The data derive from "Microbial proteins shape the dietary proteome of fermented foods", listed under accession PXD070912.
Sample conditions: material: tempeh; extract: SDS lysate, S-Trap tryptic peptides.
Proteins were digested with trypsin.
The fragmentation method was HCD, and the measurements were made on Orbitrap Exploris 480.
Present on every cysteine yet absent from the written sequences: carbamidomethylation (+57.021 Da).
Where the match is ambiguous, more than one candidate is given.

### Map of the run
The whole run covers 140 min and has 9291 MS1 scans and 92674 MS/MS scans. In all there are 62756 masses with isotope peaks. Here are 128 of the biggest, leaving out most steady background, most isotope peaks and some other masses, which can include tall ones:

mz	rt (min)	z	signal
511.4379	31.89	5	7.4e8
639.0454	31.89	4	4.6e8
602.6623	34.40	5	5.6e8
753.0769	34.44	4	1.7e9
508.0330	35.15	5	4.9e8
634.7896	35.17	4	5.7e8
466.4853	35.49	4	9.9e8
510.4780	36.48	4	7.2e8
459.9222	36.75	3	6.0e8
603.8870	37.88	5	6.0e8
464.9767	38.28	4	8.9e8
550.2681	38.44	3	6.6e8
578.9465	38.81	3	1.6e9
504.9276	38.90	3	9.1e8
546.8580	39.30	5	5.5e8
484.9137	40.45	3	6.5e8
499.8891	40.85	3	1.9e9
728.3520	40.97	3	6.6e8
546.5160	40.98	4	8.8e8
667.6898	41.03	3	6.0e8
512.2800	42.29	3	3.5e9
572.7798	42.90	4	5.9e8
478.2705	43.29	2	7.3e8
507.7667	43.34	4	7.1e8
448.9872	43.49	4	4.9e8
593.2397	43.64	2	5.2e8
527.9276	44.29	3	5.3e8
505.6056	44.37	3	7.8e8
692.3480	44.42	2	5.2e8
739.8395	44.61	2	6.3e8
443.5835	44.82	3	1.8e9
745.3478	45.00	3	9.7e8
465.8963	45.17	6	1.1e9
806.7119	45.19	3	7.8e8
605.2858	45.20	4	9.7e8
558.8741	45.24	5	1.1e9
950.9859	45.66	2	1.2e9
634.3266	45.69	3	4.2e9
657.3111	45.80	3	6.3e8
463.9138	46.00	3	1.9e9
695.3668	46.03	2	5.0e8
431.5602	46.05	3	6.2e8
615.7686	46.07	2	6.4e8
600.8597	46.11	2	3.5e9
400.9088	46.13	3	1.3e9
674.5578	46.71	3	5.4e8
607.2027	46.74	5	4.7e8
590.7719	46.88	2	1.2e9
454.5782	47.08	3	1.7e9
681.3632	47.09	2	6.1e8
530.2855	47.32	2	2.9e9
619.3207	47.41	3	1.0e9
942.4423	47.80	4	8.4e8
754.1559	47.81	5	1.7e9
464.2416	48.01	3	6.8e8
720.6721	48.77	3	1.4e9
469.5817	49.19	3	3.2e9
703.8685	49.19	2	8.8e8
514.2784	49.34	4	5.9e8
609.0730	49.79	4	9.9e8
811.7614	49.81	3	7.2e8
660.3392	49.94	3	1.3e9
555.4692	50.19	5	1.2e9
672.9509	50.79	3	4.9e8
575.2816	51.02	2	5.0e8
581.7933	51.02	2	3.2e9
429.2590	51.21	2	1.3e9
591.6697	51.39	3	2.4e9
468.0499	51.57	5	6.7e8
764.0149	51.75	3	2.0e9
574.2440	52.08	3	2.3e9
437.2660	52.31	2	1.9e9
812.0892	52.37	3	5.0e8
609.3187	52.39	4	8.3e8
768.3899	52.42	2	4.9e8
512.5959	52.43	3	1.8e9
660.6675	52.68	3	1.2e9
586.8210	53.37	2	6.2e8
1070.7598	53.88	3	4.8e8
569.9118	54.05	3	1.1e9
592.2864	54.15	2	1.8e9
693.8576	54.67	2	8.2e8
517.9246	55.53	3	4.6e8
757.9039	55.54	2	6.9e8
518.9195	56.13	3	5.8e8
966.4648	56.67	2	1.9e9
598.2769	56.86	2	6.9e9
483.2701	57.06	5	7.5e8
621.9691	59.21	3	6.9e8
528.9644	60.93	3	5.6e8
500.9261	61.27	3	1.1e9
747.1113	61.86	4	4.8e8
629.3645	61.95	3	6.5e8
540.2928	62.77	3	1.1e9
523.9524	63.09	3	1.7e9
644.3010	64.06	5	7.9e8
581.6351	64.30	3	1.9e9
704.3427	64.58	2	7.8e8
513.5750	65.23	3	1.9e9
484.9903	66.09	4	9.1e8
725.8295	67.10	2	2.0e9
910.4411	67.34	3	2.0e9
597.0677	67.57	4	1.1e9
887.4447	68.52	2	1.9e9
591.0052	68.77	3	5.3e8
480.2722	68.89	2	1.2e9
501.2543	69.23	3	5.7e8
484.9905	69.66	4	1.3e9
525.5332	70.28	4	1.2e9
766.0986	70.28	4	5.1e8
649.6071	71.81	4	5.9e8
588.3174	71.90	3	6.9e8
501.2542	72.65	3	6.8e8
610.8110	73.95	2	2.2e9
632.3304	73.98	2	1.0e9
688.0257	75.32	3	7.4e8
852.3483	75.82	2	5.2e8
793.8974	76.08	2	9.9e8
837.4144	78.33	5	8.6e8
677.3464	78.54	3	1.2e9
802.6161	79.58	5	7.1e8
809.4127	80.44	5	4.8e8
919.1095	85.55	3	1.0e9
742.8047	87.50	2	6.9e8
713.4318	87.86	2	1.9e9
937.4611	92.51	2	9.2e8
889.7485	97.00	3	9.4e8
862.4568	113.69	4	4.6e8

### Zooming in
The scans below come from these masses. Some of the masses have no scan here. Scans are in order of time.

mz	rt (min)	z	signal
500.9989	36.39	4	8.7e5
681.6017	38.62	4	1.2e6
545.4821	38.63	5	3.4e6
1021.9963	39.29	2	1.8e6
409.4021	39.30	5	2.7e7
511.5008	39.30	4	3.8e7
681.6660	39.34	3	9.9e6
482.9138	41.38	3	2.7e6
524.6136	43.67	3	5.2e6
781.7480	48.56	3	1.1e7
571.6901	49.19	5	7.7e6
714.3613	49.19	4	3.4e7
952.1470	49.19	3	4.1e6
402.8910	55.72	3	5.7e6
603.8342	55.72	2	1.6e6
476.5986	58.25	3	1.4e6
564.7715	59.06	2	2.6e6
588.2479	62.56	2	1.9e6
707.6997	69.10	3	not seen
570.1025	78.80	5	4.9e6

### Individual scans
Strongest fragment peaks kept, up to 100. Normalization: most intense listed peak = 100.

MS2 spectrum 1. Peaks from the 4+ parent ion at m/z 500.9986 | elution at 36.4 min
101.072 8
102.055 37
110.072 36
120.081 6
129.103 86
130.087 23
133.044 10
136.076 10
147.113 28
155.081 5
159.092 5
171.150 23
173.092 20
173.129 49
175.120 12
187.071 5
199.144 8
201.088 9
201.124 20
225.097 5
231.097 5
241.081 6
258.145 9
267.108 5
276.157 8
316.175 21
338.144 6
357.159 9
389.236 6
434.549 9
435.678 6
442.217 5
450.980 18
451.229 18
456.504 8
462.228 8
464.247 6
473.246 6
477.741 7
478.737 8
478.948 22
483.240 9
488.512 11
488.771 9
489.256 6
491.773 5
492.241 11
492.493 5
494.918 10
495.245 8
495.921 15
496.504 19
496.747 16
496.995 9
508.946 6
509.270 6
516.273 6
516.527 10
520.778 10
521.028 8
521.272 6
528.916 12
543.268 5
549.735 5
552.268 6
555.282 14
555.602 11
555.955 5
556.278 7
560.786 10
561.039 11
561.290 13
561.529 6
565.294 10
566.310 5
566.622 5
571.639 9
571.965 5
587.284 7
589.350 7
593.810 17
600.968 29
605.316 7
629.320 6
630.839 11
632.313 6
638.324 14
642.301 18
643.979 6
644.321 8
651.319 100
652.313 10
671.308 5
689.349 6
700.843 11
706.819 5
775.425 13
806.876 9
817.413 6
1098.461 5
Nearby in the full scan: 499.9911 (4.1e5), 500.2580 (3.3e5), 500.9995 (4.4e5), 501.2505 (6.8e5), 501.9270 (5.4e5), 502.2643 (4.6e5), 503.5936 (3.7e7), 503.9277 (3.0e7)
Assigned peaks: 147.113 (y1) | 276.157 (y2) | 389.236 (y3) | 589.350 (y5) | 775.425 (y7) | 566.310 (y10²⁺) | 630.839 (y11²⁺) | 555.282 (y14³⁺) | 600.968 (y15³⁺) | 450.980 (y15⁴⁺) | 643.979 (y16³⁺) | 483.240 (y16⁴⁺) | 201.088 (b2) | 338.144 (b3) | 435.678 (b7²⁺) | 1098.461 (b9) | 549.735 (b9²⁺) | 642.301 (b11²⁺) | 706.819 (b12²⁺) | 806.876 (b14²⁺) | 129.103 (y1-H2O) | 130.087 (y1-NH3) | 258.145 (y2-H2O) | 173.092 (a2) | 496.504 (p-H2O⁴⁺) | 496.747 (p-NH3⁴⁺) | 102.055 (Imm-E) | 110.072 (Imm-H) | 451.229 (y15⁴⁺ isotope) | 496.995 (p-NH3⁴⁺ isotope)
Candidate: AEHHEHEEVKGESLLEK
How sure: 99%
Alternatives: none

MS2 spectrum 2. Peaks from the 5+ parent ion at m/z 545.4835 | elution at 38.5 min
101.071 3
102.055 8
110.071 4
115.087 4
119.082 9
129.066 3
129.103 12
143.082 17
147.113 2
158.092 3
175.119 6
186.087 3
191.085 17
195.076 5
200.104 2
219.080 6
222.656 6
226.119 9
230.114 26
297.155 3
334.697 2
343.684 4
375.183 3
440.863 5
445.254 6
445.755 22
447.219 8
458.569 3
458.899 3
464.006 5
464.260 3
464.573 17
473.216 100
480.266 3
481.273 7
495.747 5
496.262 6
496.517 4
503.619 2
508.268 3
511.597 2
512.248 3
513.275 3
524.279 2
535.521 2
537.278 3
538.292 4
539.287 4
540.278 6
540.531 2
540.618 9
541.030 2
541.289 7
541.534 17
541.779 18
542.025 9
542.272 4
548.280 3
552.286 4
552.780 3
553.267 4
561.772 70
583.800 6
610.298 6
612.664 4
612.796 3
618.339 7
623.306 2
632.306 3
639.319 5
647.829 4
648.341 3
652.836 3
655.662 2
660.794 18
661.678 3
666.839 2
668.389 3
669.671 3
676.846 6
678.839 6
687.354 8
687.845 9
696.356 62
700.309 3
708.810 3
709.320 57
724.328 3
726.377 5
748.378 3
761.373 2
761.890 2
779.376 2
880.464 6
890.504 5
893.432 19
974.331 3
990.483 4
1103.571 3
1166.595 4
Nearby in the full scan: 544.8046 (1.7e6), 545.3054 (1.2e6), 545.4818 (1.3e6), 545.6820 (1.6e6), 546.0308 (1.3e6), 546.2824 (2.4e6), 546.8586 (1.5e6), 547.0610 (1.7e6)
Assigned peaks: 147.113 (y1) | 668.389 (y6) | 334.697 (y6²⁺) | 880.464 (y8) | 548.280 (y10²⁺) | 1166.595 (y11) | 583.800 (y11²⁺) | 647.829 (y12²⁺) | 696.356 (y13²⁺) | 464.573 (y13³⁺) | 230.114 (b2) | 561.772 (b10²⁺) | 610.298 (b11²⁺) | 666.839 (b12²⁺) | 129.103 (y1-H2O) | 639.319 (y12-NH3²⁺) | 687.354 (y13-H2O²⁺) | 687.845 (y13-NH3²⁺) | 990.483 (b9-H2O) | 495.747 (b9-H2O²⁺) | 297.155 (internal PQA) | 512.248 (internal PQATN) | 101.071 (Imm-Q) | 102.055 (Imm-E) | 110.071 (Imm-H)
Candidate: TQPGKEHVMNPLPQATNPDHKAANK
How sure: 90%
Alternatives: none

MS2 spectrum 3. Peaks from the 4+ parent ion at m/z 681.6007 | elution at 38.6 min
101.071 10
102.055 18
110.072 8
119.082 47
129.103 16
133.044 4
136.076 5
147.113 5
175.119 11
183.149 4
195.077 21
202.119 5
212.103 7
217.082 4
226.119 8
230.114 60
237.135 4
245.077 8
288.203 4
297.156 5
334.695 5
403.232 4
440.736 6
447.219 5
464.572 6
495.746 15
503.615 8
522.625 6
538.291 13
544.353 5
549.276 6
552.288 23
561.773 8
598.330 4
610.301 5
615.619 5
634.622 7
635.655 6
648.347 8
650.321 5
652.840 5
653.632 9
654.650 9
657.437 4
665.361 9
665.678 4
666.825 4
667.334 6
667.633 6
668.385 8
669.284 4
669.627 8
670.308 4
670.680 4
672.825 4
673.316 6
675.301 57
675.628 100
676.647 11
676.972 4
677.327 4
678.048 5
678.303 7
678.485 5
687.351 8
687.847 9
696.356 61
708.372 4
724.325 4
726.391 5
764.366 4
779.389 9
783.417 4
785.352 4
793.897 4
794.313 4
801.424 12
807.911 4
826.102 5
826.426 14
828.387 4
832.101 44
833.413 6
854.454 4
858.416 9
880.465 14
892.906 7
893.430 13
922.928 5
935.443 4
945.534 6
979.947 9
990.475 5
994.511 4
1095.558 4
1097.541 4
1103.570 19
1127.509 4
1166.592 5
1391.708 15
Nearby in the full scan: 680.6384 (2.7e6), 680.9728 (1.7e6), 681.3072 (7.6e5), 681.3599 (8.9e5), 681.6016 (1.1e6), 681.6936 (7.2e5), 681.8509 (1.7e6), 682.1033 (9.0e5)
Same neutral mass as scan 2, in a different charge state and at about the same time. The peaks in common include scan 2's b11²⁺, y1, y6, y6²⁺, y8, y11, y13²⁺ and y13³⁺.
Assigned peaks: 147.113 (y1) | 403.232 (y4) | 202.119 (y4²⁺) | 668.385 (y6) | 334.695 (y6²⁺) | 783.417 (y7) | 880.465 (y8) | 440.736 (y8²⁺) | 994.511 (y9) | 1095.558 (y10) | 1166.592 (y11) | 1391.708 (y13) | 696.356 (y13²⁺) | 464.572 (y13³⁺) | 801.424 (y15²⁺) | 832.101 (y23³⁺) | 230.114 (b2) | 561.773 (b10²⁺) | 610.301 (b11²⁺) | 129.103 (y1-H2O) | 687.351 (y13-H2O²⁺) | 687.847 (y13-NH3²⁺) | 1097.541 (y20-H2O²⁺) | 212.103 (b2-H2O) | 990.475 (b9-H2O) | 495.746 (b9-H2O²⁺) | 297.156 (internal PQA) | 549.276 (internal PGKEH) | 648.347 (internal PGKEHV) | 101.071 (Imm-Q) | 102.055 (Imm-E) | 110.072 (Imm-H)
Candidate: TQPGKEHVMNPLPQATNPDHKAANK
How sure: 99%
Alternatives: none

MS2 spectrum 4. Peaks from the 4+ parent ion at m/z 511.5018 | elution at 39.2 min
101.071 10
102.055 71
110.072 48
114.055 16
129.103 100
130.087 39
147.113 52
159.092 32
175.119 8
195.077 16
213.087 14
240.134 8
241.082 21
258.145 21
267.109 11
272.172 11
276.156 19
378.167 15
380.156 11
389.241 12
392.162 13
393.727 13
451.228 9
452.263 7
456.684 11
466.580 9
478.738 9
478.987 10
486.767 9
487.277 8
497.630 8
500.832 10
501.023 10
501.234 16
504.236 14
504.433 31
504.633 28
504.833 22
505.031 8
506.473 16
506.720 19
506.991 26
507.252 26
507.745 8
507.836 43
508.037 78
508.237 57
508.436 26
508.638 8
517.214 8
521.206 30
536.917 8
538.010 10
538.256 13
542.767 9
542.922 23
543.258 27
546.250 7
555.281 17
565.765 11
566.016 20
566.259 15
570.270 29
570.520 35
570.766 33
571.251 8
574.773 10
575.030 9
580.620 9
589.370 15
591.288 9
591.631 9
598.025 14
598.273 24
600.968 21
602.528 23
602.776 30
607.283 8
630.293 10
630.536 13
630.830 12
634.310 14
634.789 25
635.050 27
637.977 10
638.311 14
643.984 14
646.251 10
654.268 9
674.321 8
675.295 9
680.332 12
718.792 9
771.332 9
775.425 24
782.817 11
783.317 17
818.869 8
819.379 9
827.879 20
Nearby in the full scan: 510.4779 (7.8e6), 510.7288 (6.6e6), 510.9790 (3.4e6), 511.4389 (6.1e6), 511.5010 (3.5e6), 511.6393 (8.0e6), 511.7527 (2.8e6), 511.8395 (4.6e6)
Against scan 1, the neutral mass is about 42.01 Da heavier. Recurring here: that scan's y1, y2, y3, y7, y11²⁺, y14³⁺, y15³⁺ and y16³⁺. Shifted by that mass, divided by the ion's charge: that scan's b3 to 380.156, b7²⁺ to 456.684, b14²⁺ to 827.879.
Assigned peaks: 147.113 (y1) | 276.156 (y2) | 389.241 (y3) | 775.425 (y7) | 452.263 (y8²⁺) | 630.830 (y11²⁺) | 466.580 (y12³⁺) | 555.281 (y14³⁺) | 600.968 (y15³⁺) | 643.984 (y16³⁺) | 114.055 (b1) | 380.156 (b3) | 517.214 (b4) | 646.251 (b5) | 783.317 (b6) | 392.162 (b6²⁺) | 456.684 (b7²⁺) | 521.206 (b8²⁺) | 634.789 (b10²⁺) | 771.332 (b13²⁺) | 827.879 (b14²⁺) | 129.103 (y1-H2O) | 130.087 (y1-NH3) | 258.145 (y2-H2O) | 818.869 (b14-H2O²⁺) | 506.991 (p-H2O⁴⁺) | 102.055 (Imm-E) | 110.072 (Imm-H)
Candidate: [+42.0106]-AEHHEHEEVKGESLLEK
How sure: 99%
Alternatives: none

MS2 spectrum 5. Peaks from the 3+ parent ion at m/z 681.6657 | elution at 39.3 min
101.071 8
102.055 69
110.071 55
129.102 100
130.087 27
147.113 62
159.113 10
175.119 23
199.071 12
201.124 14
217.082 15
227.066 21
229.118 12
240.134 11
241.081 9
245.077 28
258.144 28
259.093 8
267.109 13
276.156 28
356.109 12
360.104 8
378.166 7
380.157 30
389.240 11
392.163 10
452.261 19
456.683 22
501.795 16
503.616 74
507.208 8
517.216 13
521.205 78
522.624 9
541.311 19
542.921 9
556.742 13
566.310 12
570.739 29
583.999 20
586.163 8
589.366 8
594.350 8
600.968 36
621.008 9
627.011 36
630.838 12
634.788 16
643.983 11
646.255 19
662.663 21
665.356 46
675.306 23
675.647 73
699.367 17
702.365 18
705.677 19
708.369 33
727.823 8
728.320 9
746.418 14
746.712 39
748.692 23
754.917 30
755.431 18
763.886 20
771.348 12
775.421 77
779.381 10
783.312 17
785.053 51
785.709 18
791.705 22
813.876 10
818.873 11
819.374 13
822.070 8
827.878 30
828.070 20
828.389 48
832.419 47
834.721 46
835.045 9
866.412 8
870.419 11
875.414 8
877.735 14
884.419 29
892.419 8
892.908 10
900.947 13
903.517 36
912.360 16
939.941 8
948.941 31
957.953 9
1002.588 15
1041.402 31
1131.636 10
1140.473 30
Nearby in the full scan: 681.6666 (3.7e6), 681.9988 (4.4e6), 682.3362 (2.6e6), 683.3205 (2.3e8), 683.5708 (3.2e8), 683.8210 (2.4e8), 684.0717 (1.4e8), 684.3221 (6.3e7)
Same neutral mass as scan 4, at another charge and at about the same time. Shared peaks include that scan's y1, y2, y3, y7, y8²⁺, y11²⁺, y15³⁺ and y16³⁺.
Assigned peaks: 147.113 (y1) | 276.156 (y2) | 389.240 (y3) | 775.421 (y7) | 903.517 (y8) | 452.261 (y8²⁺) | 1002.588 (y9) | 501.795 (y9²⁺) | 1131.636 (y10) | 630.838 (y11²⁺) | 699.367 (y12²⁺) | 763.886 (y13²⁺) | 832.419 (y14²⁺) | 900.947 (y15²⁺) | 600.968 (y15³⁺) | 643.983 (y16³⁺) | 380.157 (b3) | 517.216 (b4) | 646.255 (b5) | 783.312 (b6) | 392.163 (b6²⁺) | 912.360 (b7) | 456.683 (b7²⁺) | 1041.402 (b8) | 521.205 (b8²⁺) | 1140.473 (b9) | 570.739 (b9²⁺) | 634.788 (b10²⁺) | 727.823 (b12²⁺) | 827.878 (b14²⁺) | 884.419 (b15²⁺) | 948.941 (b16²⁺) | 129.102 (y1-H2O) | 130.087 (y1-NH3) | 258.144 (y2-H2O) | 818.873 (b14-H2O²⁺) | 875.414 (b15-H2O²⁺) | 939.941 (b16-H2O²⁺) | 199.071 (internal ES-H2O) | 201.124 (internal SL) | 217.082 (internal ES) | 229.118 (internal EV) | 241.081 (internal EE-H2O) | 259.093 (internal EE) | 267.109 (internal EH) | 102.055 (Imm-E) | 110.071 (Imm-H) | 728.320 (b12²⁺ isotope) | 819.374 (b14-H2O²⁺ isotope)
Candidate: [+42.0106]-AEHHEHEEVKGESLLEK
How sure: 99%
Alternatives: none

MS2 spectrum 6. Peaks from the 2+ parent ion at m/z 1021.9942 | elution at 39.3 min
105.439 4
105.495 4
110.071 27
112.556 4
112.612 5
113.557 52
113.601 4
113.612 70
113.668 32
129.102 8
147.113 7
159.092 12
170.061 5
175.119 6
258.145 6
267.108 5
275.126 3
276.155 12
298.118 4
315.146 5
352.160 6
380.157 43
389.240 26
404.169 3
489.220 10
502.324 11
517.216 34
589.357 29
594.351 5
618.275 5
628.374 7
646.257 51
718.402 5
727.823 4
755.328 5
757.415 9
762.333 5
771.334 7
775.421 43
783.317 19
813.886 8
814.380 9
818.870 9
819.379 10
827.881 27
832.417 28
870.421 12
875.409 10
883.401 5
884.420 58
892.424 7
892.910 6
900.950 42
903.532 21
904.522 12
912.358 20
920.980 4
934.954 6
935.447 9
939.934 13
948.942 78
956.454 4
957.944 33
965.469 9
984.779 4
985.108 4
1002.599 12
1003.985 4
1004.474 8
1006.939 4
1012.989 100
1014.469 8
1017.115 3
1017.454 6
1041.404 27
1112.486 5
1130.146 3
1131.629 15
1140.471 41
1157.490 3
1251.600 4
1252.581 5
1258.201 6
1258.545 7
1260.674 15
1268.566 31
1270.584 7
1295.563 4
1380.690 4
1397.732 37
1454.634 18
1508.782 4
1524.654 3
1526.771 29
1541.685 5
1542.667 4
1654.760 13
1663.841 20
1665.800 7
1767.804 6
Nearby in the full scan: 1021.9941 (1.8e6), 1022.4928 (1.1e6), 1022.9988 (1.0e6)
Same neutral mass as scan 5, in a different charge state and at about the same time. Recurring here: scan 5's b16²⁺, y1, y2, y3, y7, y10, y14²⁺ and y15²⁺.
Assigned peaks: 147.113 (y1) | 276.155 (y2) | 389.240 (y3) | 502.324 (y4) | 589.357 (y5) | 718.402 (y6) | 775.421 (y7) | 1131.629 (y10) | 1260.674 (y11) | 1397.732 (y12) | 1526.771 (y13) | 1663.841 (y14) | 832.417 (y14²⁺) | 900.950 (y15²⁺) | 965.469 (y16²⁺) | 380.157 (b3) | 517.216 (b4) | 646.257 (b5) | 783.317 (b6) | 912.358 (b7) | 1041.404 (b8) | 1140.471 (b9) | 1268.566 (b10) | 1454.634 (b12) | 727.823 (b12²⁺) | 771.334 (b13²⁺) | 1654.760 (b14) | 827.881 (b14²⁺) | 884.420 (b15²⁺) | 948.942 (b16²⁺) | 129.102 (y1-H2O) | 258.145 (y2-H2O) | 757.415 (y7-H2O) | 1380.690 (y12-NH3) | 762.333 (b13-H2O²⁺) | 818.870 (b14-H2O²⁺) | 875.409 (b15-H2O²⁺) | 939.934 (b16-H2O²⁺) | 352.160 (a3) | 489.220 (a4) | 755.328 (a6) | 1012.989 (p-H2O²⁺) | 267.108 (internal EH) | 275.126 (internal HH) | 404.169 (internal EHH) | 110.071 (Imm-H) | 819.379 (b14-H2O²⁺ isotope)
Candidate: [+42.0106]-AEHHEHEEVKGESLLEK
How sure: 99%
Alternatives: none

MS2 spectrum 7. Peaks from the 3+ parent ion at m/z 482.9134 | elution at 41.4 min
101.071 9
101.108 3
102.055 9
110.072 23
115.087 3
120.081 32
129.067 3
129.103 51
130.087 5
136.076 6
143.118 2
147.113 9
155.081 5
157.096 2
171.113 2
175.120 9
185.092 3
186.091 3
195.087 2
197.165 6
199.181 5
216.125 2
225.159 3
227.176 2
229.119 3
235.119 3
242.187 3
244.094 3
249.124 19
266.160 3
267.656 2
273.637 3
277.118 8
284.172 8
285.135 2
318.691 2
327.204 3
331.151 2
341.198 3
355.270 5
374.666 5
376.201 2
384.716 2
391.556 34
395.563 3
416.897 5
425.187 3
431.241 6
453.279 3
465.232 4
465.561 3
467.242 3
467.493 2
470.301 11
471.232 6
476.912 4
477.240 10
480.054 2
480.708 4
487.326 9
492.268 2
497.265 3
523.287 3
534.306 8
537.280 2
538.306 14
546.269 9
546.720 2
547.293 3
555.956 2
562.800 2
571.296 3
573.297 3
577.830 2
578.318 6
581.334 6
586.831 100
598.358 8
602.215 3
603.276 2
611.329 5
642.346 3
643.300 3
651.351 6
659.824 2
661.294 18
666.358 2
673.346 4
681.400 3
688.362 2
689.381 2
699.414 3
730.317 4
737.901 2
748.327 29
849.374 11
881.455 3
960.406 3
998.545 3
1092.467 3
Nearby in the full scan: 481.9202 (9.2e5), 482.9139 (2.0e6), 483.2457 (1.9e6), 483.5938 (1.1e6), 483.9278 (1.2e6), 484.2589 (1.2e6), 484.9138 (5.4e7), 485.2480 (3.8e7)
Assigned peaks: 147.113 (y1) | 284.172 (y2) | 431.241 (y3) | 216.125 (y3²⁺) | 546.269 (y4) | 273.637 (y4²⁺) | 661.294 (y5) | 331.151 (y5²⁺) | 748.327 (y6) | 374.666 (y6²⁺) | 849.374 (y7) | 425.187 (y7²⁺) | 1092.467 (y9) | 603.276 (y10²⁺) | 659.824 (y11²⁺) | 242.187 (b2) | 355.270 (b3) | 470.301 (b4) | 598.358 (b5) | 129.103 (y1-H2O) | 130.087 (y1-NH3) | 266.160 (y2-H2O) | 730.317 (y6-H2O) | 960.406 (y8-NH3) | 480.708 (y8-NH3²⁺) | 225.159 (b2-NH3) | 581.334 (b5-NH3) | 681.400 (b6-H2O) | 341.198 (b6-H2O²⁺) | 384.716 (b7-H2O²⁺) | 101.108 (a1) | 476.912 (p-H2O³⁺) | 477.240 (p-NH3³⁺) | 101.071 (Imm-Q) | 110.072 (Imm-H) | 120.081 (Imm-F)
Candidate: KLLDQTSDDFHK
How sure: 99%
Alternatives: none

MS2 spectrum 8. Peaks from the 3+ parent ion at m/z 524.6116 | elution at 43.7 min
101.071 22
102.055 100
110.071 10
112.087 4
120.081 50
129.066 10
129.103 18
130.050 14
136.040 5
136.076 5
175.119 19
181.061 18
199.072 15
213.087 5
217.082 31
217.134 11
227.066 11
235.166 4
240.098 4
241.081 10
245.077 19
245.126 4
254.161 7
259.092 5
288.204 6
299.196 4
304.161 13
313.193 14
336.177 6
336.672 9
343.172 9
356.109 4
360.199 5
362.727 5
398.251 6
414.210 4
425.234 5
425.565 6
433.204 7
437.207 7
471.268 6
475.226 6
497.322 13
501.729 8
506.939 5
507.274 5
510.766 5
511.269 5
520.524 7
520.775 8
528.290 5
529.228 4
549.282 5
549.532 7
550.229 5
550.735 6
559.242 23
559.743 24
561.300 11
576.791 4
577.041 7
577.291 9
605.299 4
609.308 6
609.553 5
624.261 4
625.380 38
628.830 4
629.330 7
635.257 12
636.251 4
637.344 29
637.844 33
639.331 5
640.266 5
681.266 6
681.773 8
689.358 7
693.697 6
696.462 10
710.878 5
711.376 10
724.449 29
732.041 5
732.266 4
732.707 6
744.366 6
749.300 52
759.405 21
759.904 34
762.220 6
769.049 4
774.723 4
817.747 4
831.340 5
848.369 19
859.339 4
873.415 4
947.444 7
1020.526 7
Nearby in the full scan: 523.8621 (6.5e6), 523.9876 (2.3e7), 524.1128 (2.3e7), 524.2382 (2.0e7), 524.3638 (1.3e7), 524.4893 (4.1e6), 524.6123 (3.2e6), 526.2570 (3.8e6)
Assigned peaks: 175.119 (y1) | 304.161 (y2) | 475.226 (y4) | 635.257 (y5) | 749.300 (y6) | 848.369 (y7) | 947.444 (y8) | 398.251 (b4) | 497.322 (b5) | 625.380 (b6) | 313.193 (b6²⁺) | 724.449 (b7) | 362.727 (b7²⁺) | 343.172 (y3-H2O) | 831.340 (y7-NH3) | 101.071 (Imm-Q) | 102.055 (Imm-E) | 112.087 (Imm-R-NH3)
Candidate: GRALVQVVNCNGER
How sure: 99%
Alternatives: none

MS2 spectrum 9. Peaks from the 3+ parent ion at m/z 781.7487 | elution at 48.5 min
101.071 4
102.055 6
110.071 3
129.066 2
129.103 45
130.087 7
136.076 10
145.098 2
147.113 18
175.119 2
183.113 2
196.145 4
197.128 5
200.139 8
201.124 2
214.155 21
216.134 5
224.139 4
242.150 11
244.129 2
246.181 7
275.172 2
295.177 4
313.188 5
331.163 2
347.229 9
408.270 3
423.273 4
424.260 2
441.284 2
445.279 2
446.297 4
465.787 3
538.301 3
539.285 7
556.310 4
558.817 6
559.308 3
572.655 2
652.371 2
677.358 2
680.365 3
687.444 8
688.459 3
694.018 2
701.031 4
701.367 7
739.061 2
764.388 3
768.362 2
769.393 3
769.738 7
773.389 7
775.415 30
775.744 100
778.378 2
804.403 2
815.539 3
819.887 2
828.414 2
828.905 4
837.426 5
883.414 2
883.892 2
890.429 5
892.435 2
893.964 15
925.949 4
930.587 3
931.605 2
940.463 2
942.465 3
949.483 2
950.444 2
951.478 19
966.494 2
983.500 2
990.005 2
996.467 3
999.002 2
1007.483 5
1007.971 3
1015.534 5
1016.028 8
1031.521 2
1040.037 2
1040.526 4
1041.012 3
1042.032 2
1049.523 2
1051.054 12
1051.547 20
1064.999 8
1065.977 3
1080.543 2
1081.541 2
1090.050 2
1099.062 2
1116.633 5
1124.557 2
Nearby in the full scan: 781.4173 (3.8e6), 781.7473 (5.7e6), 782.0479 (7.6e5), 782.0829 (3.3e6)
Assigned peaks: 147.113 (y1) | 246.181 (y2) | 347.229 (y3) | 446.297 (y4) | 687.444 (y7) | 815.539 (y8) | 408.270 (y8²⁺) | 465.787 (y9²⁺) | 1116.633 (y11) | 558.817 (y11²⁺) | 680.365 (y13²⁺) | 773.389 (y15²⁺) | 837.426 (y16²⁺) | 893.964 (y17²⁺) | 951.478 (y18²⁺) | 1015.534 (y19²⁺) | 1051.054 (y20²⁺) | 701.031 (y20³⁺) | 242.150 (b2) | 313.188 (b3) | 441.284 (b4) | 556.310 (b5) | 983.500 (b9) | 892.435 (b17²⁺) | 129.103 (y1-H2O) | 130.087 (y1-NH3) | 764.388 (y15-H2O²⁺) | 828.414 (y16-H2O²⁺) | 828.905 (y16-NH3²⁺) | 942.465 (y18-H2O²⁺) | 1042.032 (y20-H2O²⁺) | 1099.062 (y21-NH3²⁺) | 224.139 (b2-H2O) | 295.177 (b3-H2O) | 423.273 (b4-H2O) | 424.260 (b4-NH3) | 538.301 (b5-H2O) | 539.285 (b5-NH3) | 652.371 (b6-NH3) | 966.494 (b9-NH3) | 1080.543 (b10-NH3) | 819.887 (b15-NH3²⁺) | 883.414 (b17-H2O²⁺) | 940.463 (b18-NH3²⁺) | 990.005 (b19-NH3²⁺) | 1040.037 (b20-H2O²⁺) | 1040.526 (b20-NH3²⁺) | 1090.050 (b21-NH3²⁺) | 101.071 (a1) | 214.155 (a2) | 775.415 (p-H2O³⁺) | 775.744 (p-NH3³⁺) | 129.066 (internal GA) | 183.113 (internal VT-H2O) | 200.139 (internal AK) | 201.124 (internal VT) | 216.134 (internal KN[+0.9840]-CO) | 244.129 (internal KN[+0.9840]) | 102.055 (Imm-E) | 701.367 (y20³⁺ isotope) | 1016.028 (y19²⁺ isotope) | 1051.547 (y20²⁺ isotope) | 1081.541 (b10-NH3 isotope)
Candidate: QIAKN[+0.9840]LQGENEGEDKGAIVTVK isolated at M+1
How sure: 90%
Alternatives: none

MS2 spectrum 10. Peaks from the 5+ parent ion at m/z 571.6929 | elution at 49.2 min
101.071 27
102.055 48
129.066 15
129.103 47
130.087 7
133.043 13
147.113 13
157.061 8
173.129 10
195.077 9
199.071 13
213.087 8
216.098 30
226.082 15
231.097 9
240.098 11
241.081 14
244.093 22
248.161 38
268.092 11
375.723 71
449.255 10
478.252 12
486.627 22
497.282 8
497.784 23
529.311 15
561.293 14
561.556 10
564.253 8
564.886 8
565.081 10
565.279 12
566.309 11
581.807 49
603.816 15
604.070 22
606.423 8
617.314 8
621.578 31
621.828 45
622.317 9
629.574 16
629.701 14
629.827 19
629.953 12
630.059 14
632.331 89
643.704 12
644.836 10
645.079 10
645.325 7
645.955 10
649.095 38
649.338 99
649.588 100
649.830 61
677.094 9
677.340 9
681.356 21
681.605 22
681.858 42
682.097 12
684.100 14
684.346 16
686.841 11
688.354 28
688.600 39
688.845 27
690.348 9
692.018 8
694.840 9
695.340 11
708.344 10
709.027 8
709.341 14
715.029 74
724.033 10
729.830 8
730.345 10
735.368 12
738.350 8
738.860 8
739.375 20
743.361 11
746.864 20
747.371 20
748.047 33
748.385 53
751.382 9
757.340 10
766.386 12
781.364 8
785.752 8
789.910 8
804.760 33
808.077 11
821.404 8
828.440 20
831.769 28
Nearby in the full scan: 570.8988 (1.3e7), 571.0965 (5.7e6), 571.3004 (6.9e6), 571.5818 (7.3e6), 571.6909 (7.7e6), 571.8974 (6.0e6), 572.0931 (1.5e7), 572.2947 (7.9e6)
Assigned peaks: 147.113 (y1) | 248.161 (y2) | 478.252 (y4) | 581.807 (y11²⁺) | 632.331 (y12²⁺) | 681.858 (y13²⁺) | 739.375 (y14²⁺) | 789.910 (y15²⁺) | 715.029 (y20³⁺) | 748.047 (y21³⁺) | 785.752 (y22³⁺) | 804.760 (y23³⁺) | 828.440 (y24³⁺) | 244.093 (b2) | 746.864 (b14²⁺) | 129.103 (y1-H2O) | 130.087 (y1-NH3) | 226.082 (b2-H2O) | 695.340 (b7-NH3) | 751.382 (b8-H2O) | 629.827 (b12-H2O²⁺) | 738.350 (b14-NH3²⁺) | 216.098 (a2) | 101.071 (Imm-Q) | 102.055 (Imm-E) | 747.371 (b14²⁺ isotope) | 748.385 (y21³⁺ isotope)
Candidate: NEQAGLVGHRDVTDVTGDRGVTVTETK
How sure: 99%
Alternatives: none

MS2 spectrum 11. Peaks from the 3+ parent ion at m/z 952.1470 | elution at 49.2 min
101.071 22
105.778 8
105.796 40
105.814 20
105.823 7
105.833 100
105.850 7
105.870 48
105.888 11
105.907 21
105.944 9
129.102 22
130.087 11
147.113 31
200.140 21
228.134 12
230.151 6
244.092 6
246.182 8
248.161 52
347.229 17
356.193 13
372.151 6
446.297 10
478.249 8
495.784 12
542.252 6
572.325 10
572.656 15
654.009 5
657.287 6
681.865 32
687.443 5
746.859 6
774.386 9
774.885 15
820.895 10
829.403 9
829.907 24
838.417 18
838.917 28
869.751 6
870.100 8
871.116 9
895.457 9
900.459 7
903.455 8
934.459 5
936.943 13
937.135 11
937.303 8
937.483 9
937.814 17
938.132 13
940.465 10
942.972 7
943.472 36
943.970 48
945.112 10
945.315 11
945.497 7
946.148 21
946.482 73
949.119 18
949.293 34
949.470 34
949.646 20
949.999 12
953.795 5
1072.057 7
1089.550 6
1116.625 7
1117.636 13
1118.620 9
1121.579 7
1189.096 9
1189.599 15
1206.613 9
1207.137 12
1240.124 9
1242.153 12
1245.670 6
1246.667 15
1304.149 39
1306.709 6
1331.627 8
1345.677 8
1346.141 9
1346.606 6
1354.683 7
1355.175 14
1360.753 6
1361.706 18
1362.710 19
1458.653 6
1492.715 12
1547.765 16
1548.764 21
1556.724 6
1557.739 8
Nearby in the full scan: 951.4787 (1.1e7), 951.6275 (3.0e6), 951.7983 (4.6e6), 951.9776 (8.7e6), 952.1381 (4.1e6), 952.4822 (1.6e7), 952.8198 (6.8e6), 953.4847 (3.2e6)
Same neutral mass as scan 10, in a different charge state and at about the same time. The peaks in common include scan 10's b2, b14²⁺, y1, y2, y4 and y13²⁺.
Assigned peaks: 147.113 (y1) | 248.161 (y2) | 478.249 (y4) | 495.784 (y9²⁺) | 1362.710 (y13) | 681.865 (y13²⁺) | 1072.057 (y20²⁺) | 1121.579 (y21²⁺) | 1206.613 (y23²⁺) | 1242.153 (y24²⁺) | 871.116 (y25³⁺) | 244.092 (b2) | 372.151 (b3) | 1492.715 (b14) | 746.859 (b14²⁺) | 1189.096 (b23²⁺) | 1304.149 (b25²⁺) | 1354.683 (b26²⁺) | 129.102 (y1-H2O) | 130.087 (y1-NH3) | 230.151 (y2-H2O) | 1345.677 (y13-NH3) | 1361.706 (y26-H2O²⁺) | 838.417 (b16-NH3²⁺) | 1346.141 (b26-NH3²⁺) | 946.148 (p-H2O³⁺) | 946.482 (p-NH3³⁺) | 101.071 (Imm-Q) | 838.917 (b16-NH3²⁺ isotope) | 1189.599 (b23²⁺ isotope) | 1355.175 (b26²⁺ isotope)
Candidate: NEQAGLVGHRDVTDVTGDRGVTVTETK
How sure: 90%
Alternatives: none

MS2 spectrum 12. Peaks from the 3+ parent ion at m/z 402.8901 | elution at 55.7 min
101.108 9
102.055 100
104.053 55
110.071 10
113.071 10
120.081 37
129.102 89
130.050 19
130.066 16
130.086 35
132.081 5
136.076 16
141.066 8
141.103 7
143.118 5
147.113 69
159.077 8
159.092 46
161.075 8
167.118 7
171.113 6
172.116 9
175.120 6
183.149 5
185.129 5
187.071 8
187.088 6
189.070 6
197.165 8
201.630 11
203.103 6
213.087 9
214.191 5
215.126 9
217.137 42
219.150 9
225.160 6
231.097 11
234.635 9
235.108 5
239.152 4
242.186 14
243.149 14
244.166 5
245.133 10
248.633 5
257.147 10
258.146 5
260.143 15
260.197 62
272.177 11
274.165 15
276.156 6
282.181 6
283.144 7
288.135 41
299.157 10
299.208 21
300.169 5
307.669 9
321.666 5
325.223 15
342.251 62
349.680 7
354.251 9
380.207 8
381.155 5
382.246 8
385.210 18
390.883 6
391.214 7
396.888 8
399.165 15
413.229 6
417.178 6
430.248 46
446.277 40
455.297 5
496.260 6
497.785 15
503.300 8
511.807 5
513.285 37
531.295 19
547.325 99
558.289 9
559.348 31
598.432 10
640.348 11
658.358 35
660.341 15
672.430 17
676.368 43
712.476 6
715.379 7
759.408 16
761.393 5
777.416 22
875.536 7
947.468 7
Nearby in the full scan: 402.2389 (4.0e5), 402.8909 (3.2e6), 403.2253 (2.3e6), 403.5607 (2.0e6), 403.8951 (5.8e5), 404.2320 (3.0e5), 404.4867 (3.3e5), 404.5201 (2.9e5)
Assigned peaks: 147.113 (y1) | 260.197 (y2) | 446.277 (y3) | 547.325 (y4) | 274.165 (y4²⁺) | 676.368 (y5) | 777.416 (y6) | 242.186 (b2) | 299.208 (b3) | 430.248 (b4) | 531.295 (b5) | 660.341 (b6) | 761.393 (b7) | 947.468 (b8) | 129.102 (y1-H2O) | 130.086 (y1-NH3) | 215.126 (y3-NH3²⁺) | 658.358 (y5-H2O) | 759.408 (y6-H2O) | 380.207 (y6-H2O²⁺) | 225.160 (b2-NH3) | 282.181 (b3-NH3) | 141.103 (b3-H2O²⁺) | 513.285 (b5-H2O) | 257.147 (b5-H2O²⁺) | 321.666 (b6-H2O²⁺) | 101.108 (a1) | 214.191 (a2) | 503.300 (a5) | 396.888 (p-H2O³⁺) | 143.118 (internal IG-CO) | 161.075 (internal GM-CO) | 171.113 (internal IG) | 189.070 (internal GM) | 203.103 (internal TE-CO) | 213.087 (internal TE-H2O) | 231.097 (internal TE) | 272.177 (internal WL-CO) | 288.135 (internal TW) | 300.169 (internal WL) | 399.165 (internal ETW-H2O) | 417.178 (internal ETW) | 102.055 (Imm-E) | 104.053 (Imm-M) | 159.092 (Imm-W)
Candidate: KIGMTETWLK
How sure: 99%
Alternatives: none

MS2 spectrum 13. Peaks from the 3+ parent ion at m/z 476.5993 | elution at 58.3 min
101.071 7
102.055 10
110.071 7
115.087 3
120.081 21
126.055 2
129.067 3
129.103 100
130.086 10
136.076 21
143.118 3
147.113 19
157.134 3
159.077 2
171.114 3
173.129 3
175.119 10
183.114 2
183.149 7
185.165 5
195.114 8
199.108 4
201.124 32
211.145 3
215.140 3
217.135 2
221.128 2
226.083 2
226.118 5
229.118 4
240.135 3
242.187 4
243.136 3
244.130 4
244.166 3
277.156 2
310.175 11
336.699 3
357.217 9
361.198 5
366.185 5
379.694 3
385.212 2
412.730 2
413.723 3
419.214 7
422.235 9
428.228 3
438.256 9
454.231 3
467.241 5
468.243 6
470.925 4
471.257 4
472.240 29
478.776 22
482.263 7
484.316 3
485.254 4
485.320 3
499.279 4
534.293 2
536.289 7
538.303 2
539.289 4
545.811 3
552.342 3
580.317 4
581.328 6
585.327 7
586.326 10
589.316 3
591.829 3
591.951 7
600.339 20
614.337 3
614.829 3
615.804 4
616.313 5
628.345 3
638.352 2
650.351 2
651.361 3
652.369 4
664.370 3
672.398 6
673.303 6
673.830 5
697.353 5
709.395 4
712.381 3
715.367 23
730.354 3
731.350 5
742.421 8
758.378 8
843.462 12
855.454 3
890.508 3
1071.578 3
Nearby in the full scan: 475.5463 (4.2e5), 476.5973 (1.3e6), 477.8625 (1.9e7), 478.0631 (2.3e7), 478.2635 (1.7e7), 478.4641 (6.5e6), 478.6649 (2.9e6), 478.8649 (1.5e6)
Assigned peaks: 147.113 (y1) | 310.175 (y2) | 586.326 (y4) | 715.367 (y5) | 843.462 (y6) | 422.235 (y6²⁺) | 478.776 (y7²⁺) | 1071.578 (y8) | 536.289 (y8²⁺) | 600.339 (y9²⁺) | 438.256 (y10³⁺) | 229.118 (b2) | 357.217 (b3) | 472.240 (b4) | 585.327 (b5) | 129.103 (y1-H2O) | 130.086 (y1-NH3) | 697.353 (y5-H2O) | 413.723 (y6-NH3²⁺) | 591.829 (y9-NH3²⁺) | 454.231 (b4-H2O) | 412.730 (b7-H2O²⁺) | 201.124 (a2) | 470.925 (p-NH3³⁺) | 484.316 (internal IKEL) | 534.293 (internal KELY) | 102.055 (Imm-E) | 136.076 (Imm-Y) | 471.257 (p-NH3³⁺ isotope)
Candidate: DLKDIKELYYK
How sure: 99%
Alternatives: none

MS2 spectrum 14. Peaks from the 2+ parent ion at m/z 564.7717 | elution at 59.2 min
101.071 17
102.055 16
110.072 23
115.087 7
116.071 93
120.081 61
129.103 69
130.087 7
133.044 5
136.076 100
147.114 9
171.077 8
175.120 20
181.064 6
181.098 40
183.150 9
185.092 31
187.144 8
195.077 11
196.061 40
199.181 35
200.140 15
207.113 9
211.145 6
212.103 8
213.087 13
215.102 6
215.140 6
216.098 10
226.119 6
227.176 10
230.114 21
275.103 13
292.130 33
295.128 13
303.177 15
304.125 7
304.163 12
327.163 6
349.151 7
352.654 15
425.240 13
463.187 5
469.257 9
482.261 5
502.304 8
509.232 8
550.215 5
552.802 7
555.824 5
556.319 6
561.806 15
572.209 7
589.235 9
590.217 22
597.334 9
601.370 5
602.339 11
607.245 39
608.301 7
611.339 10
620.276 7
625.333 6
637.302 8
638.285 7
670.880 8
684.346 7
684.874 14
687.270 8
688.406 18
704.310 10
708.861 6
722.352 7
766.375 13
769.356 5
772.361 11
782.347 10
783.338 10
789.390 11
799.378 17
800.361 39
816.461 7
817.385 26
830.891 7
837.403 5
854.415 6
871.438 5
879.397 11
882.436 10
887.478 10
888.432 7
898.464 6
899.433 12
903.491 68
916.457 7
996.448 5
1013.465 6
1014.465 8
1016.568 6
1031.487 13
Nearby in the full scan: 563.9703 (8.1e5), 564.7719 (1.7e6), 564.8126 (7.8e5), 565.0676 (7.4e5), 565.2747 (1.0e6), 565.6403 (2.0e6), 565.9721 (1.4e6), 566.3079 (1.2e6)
Assigned peaks: 116.071 (y1) | 213.087 (y2) | 425.240 (y4) | 837.403 (y9) | 292.130 (b2) | 349.151 (b3) | 463.187 (b4) | 550.215 (b5) | 607.245 (b6) | 704.310 (b7) | 817.385 (b8) | 916.457 (b9) | 1013.465 (b10) | 195.077 (y2-H2O) | 196.061 (y2-NH3) | 295.128 (y3-NH3) | 275.103 (b2-NH3) | 589.235 (b6-H2O) | 590.217 (b6-NH3) | 687.270 (b7-NH3) | 799.378 (b8-H2O) | 800.361 (b8-NH3) | 899.433 (b9-NH3) | 996.448 (b10-NH3) | 789.390 (a8) | 101.071 (Imm-Q) | 136.076 (Imm-Y)
Candidate: YQGNSGPLVN[-17.0265]P
How sure: 75%
Alternatives: none

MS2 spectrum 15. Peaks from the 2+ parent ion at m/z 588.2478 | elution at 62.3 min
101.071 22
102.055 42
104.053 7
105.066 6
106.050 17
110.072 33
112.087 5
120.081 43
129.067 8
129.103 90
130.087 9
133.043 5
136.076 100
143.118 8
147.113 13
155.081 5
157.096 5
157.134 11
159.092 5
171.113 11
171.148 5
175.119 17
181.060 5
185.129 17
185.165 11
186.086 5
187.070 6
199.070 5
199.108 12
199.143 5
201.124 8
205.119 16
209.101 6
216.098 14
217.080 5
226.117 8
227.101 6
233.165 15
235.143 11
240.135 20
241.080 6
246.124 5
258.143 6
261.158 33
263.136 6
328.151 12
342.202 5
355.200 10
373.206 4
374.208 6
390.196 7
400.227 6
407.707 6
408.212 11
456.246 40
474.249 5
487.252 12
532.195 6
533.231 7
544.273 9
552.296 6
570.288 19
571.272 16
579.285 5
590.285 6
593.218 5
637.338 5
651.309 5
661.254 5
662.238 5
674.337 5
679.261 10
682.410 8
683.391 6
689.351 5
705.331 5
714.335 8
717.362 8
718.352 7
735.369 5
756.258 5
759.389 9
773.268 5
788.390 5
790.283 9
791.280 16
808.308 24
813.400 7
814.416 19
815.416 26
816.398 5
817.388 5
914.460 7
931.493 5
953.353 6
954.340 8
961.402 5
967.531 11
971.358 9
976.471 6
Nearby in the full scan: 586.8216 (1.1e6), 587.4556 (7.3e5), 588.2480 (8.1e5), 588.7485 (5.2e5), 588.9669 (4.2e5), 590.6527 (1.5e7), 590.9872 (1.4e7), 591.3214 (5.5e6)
Assigned peaks: 106.050 (y1) | 205.119 (y2) | 216.098 (b2) | 532.195 (b5) | 679.261 (b6) | 808.308 (b7) | 971.358 (b8) | 199.070 (b2-NH3) | 661.254 (b6-H2O) | 662.238 (b6-NH3) | 791.280 (b7-NH3) | 953.353 (b8-H2O) | 954.340 (b8-NH3) | 101.071 (Imm-Q) | 102.055 (Imm-E) | 120.081 (Imm-F) | 136.076 (Imm-Y)
Candidate: SQSDNFEYVS
How sure: 85%
Alternatives: none

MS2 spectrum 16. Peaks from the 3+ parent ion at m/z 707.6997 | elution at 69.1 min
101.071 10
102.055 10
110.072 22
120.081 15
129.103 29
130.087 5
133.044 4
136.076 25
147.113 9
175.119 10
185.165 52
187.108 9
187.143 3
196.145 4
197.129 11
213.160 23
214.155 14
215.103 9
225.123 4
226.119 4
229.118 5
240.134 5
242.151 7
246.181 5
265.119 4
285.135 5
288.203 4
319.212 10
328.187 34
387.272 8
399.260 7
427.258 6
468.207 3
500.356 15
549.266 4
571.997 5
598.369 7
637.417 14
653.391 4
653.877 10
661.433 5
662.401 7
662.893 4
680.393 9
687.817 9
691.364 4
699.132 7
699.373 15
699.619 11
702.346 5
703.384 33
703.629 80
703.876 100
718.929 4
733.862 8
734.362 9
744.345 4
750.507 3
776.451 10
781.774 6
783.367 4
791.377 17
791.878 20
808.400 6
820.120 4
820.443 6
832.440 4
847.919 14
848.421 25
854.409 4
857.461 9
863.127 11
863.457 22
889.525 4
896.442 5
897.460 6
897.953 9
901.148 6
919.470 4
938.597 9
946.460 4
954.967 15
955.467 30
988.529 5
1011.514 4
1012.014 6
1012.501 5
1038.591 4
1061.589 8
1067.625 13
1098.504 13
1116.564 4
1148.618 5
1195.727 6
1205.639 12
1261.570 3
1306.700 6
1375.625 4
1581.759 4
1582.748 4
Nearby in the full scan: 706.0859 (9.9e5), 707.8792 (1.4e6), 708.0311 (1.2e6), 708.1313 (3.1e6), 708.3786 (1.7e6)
Assigned peaks: 147.113 (y1) | 246.181 (y2) | 661.433 (y6) | 776.451 (y7) | 889.525 (y8) | 1061.589 (y10) | 1148.618 (y11) | 1205.639 (y12) | 1306.700 (y13) | 733.862 (y14²⁺) | 1581.759 (y15) | 791.377 (y15²⁺) | 847.919 (y16²⁺) | 897.460 (y17²⁺) | 954.967 (y18²⁺) | 1011.514 (y19²⁺) | 213.160 (b2) | 328.187 (b3) | 427.258 (b4) | 129.103 (y1-H2O) | 130.087 (y1-NH3) | 946.460 (y18-NH3²⁺) | 955.467 (b9-H2O) | 185.165 (a2) | 399.260 (a4) | 133.044 (Imm-C(cam)) | 734.362 (y14²⁺ isotope) | 791.878 (y15²⁺ isotope) | 848.421 (y16²⁺ isotope) | 1012.014 (y19²⁺ isotope) | 1582.748 (y15 isotope)
Candidate: VLDVIDCTGSGDIDTSKVVK
How sure: 99%
Alternatives: none

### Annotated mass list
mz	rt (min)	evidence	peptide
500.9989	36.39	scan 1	AEHHEHEEVKGESLLEK
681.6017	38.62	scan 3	TQPGKEHVMNPLPQATNPDHKAANK
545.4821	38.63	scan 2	TQPGKEHVMNPLPQATNPDHKAANK
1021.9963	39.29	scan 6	[+42.0106]-AEHHEHEEVKGESLLEK
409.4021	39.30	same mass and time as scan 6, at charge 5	[+42.0106]-AEHHEHEEVKGESLLEK
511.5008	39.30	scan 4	[+42.0106]-AEHHEHEEVKGESLLEK
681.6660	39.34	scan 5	[+42.0106]-AEHHEHEEVKGESLLEK
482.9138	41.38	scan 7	KLLDQTSDDFHK
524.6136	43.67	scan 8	GRALVQVVNCNGER
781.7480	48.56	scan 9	QIAKN[+0.9840]LQGENEGEDKGAIVTVK isolated at M+1
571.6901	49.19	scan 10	NEQAGLVGHRDVTDVTGDRGVTVTETK
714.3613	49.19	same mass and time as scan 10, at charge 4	NEQAGLVGHRDVTDVTGDRGVTVTETK
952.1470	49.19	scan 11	NEQAGLVGHRDVTDVTGDRGVTVTETK
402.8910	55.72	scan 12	KIGMTETWLK
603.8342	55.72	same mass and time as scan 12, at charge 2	KIGMTETWLK
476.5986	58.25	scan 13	DLKDIKELYYK
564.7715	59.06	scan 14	YQGNSGPLVN[-17.0265]P (uncertain)
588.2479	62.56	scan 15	SQSDNFEYVS
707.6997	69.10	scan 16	VLDVIDCTGSGDIDTSKVVK
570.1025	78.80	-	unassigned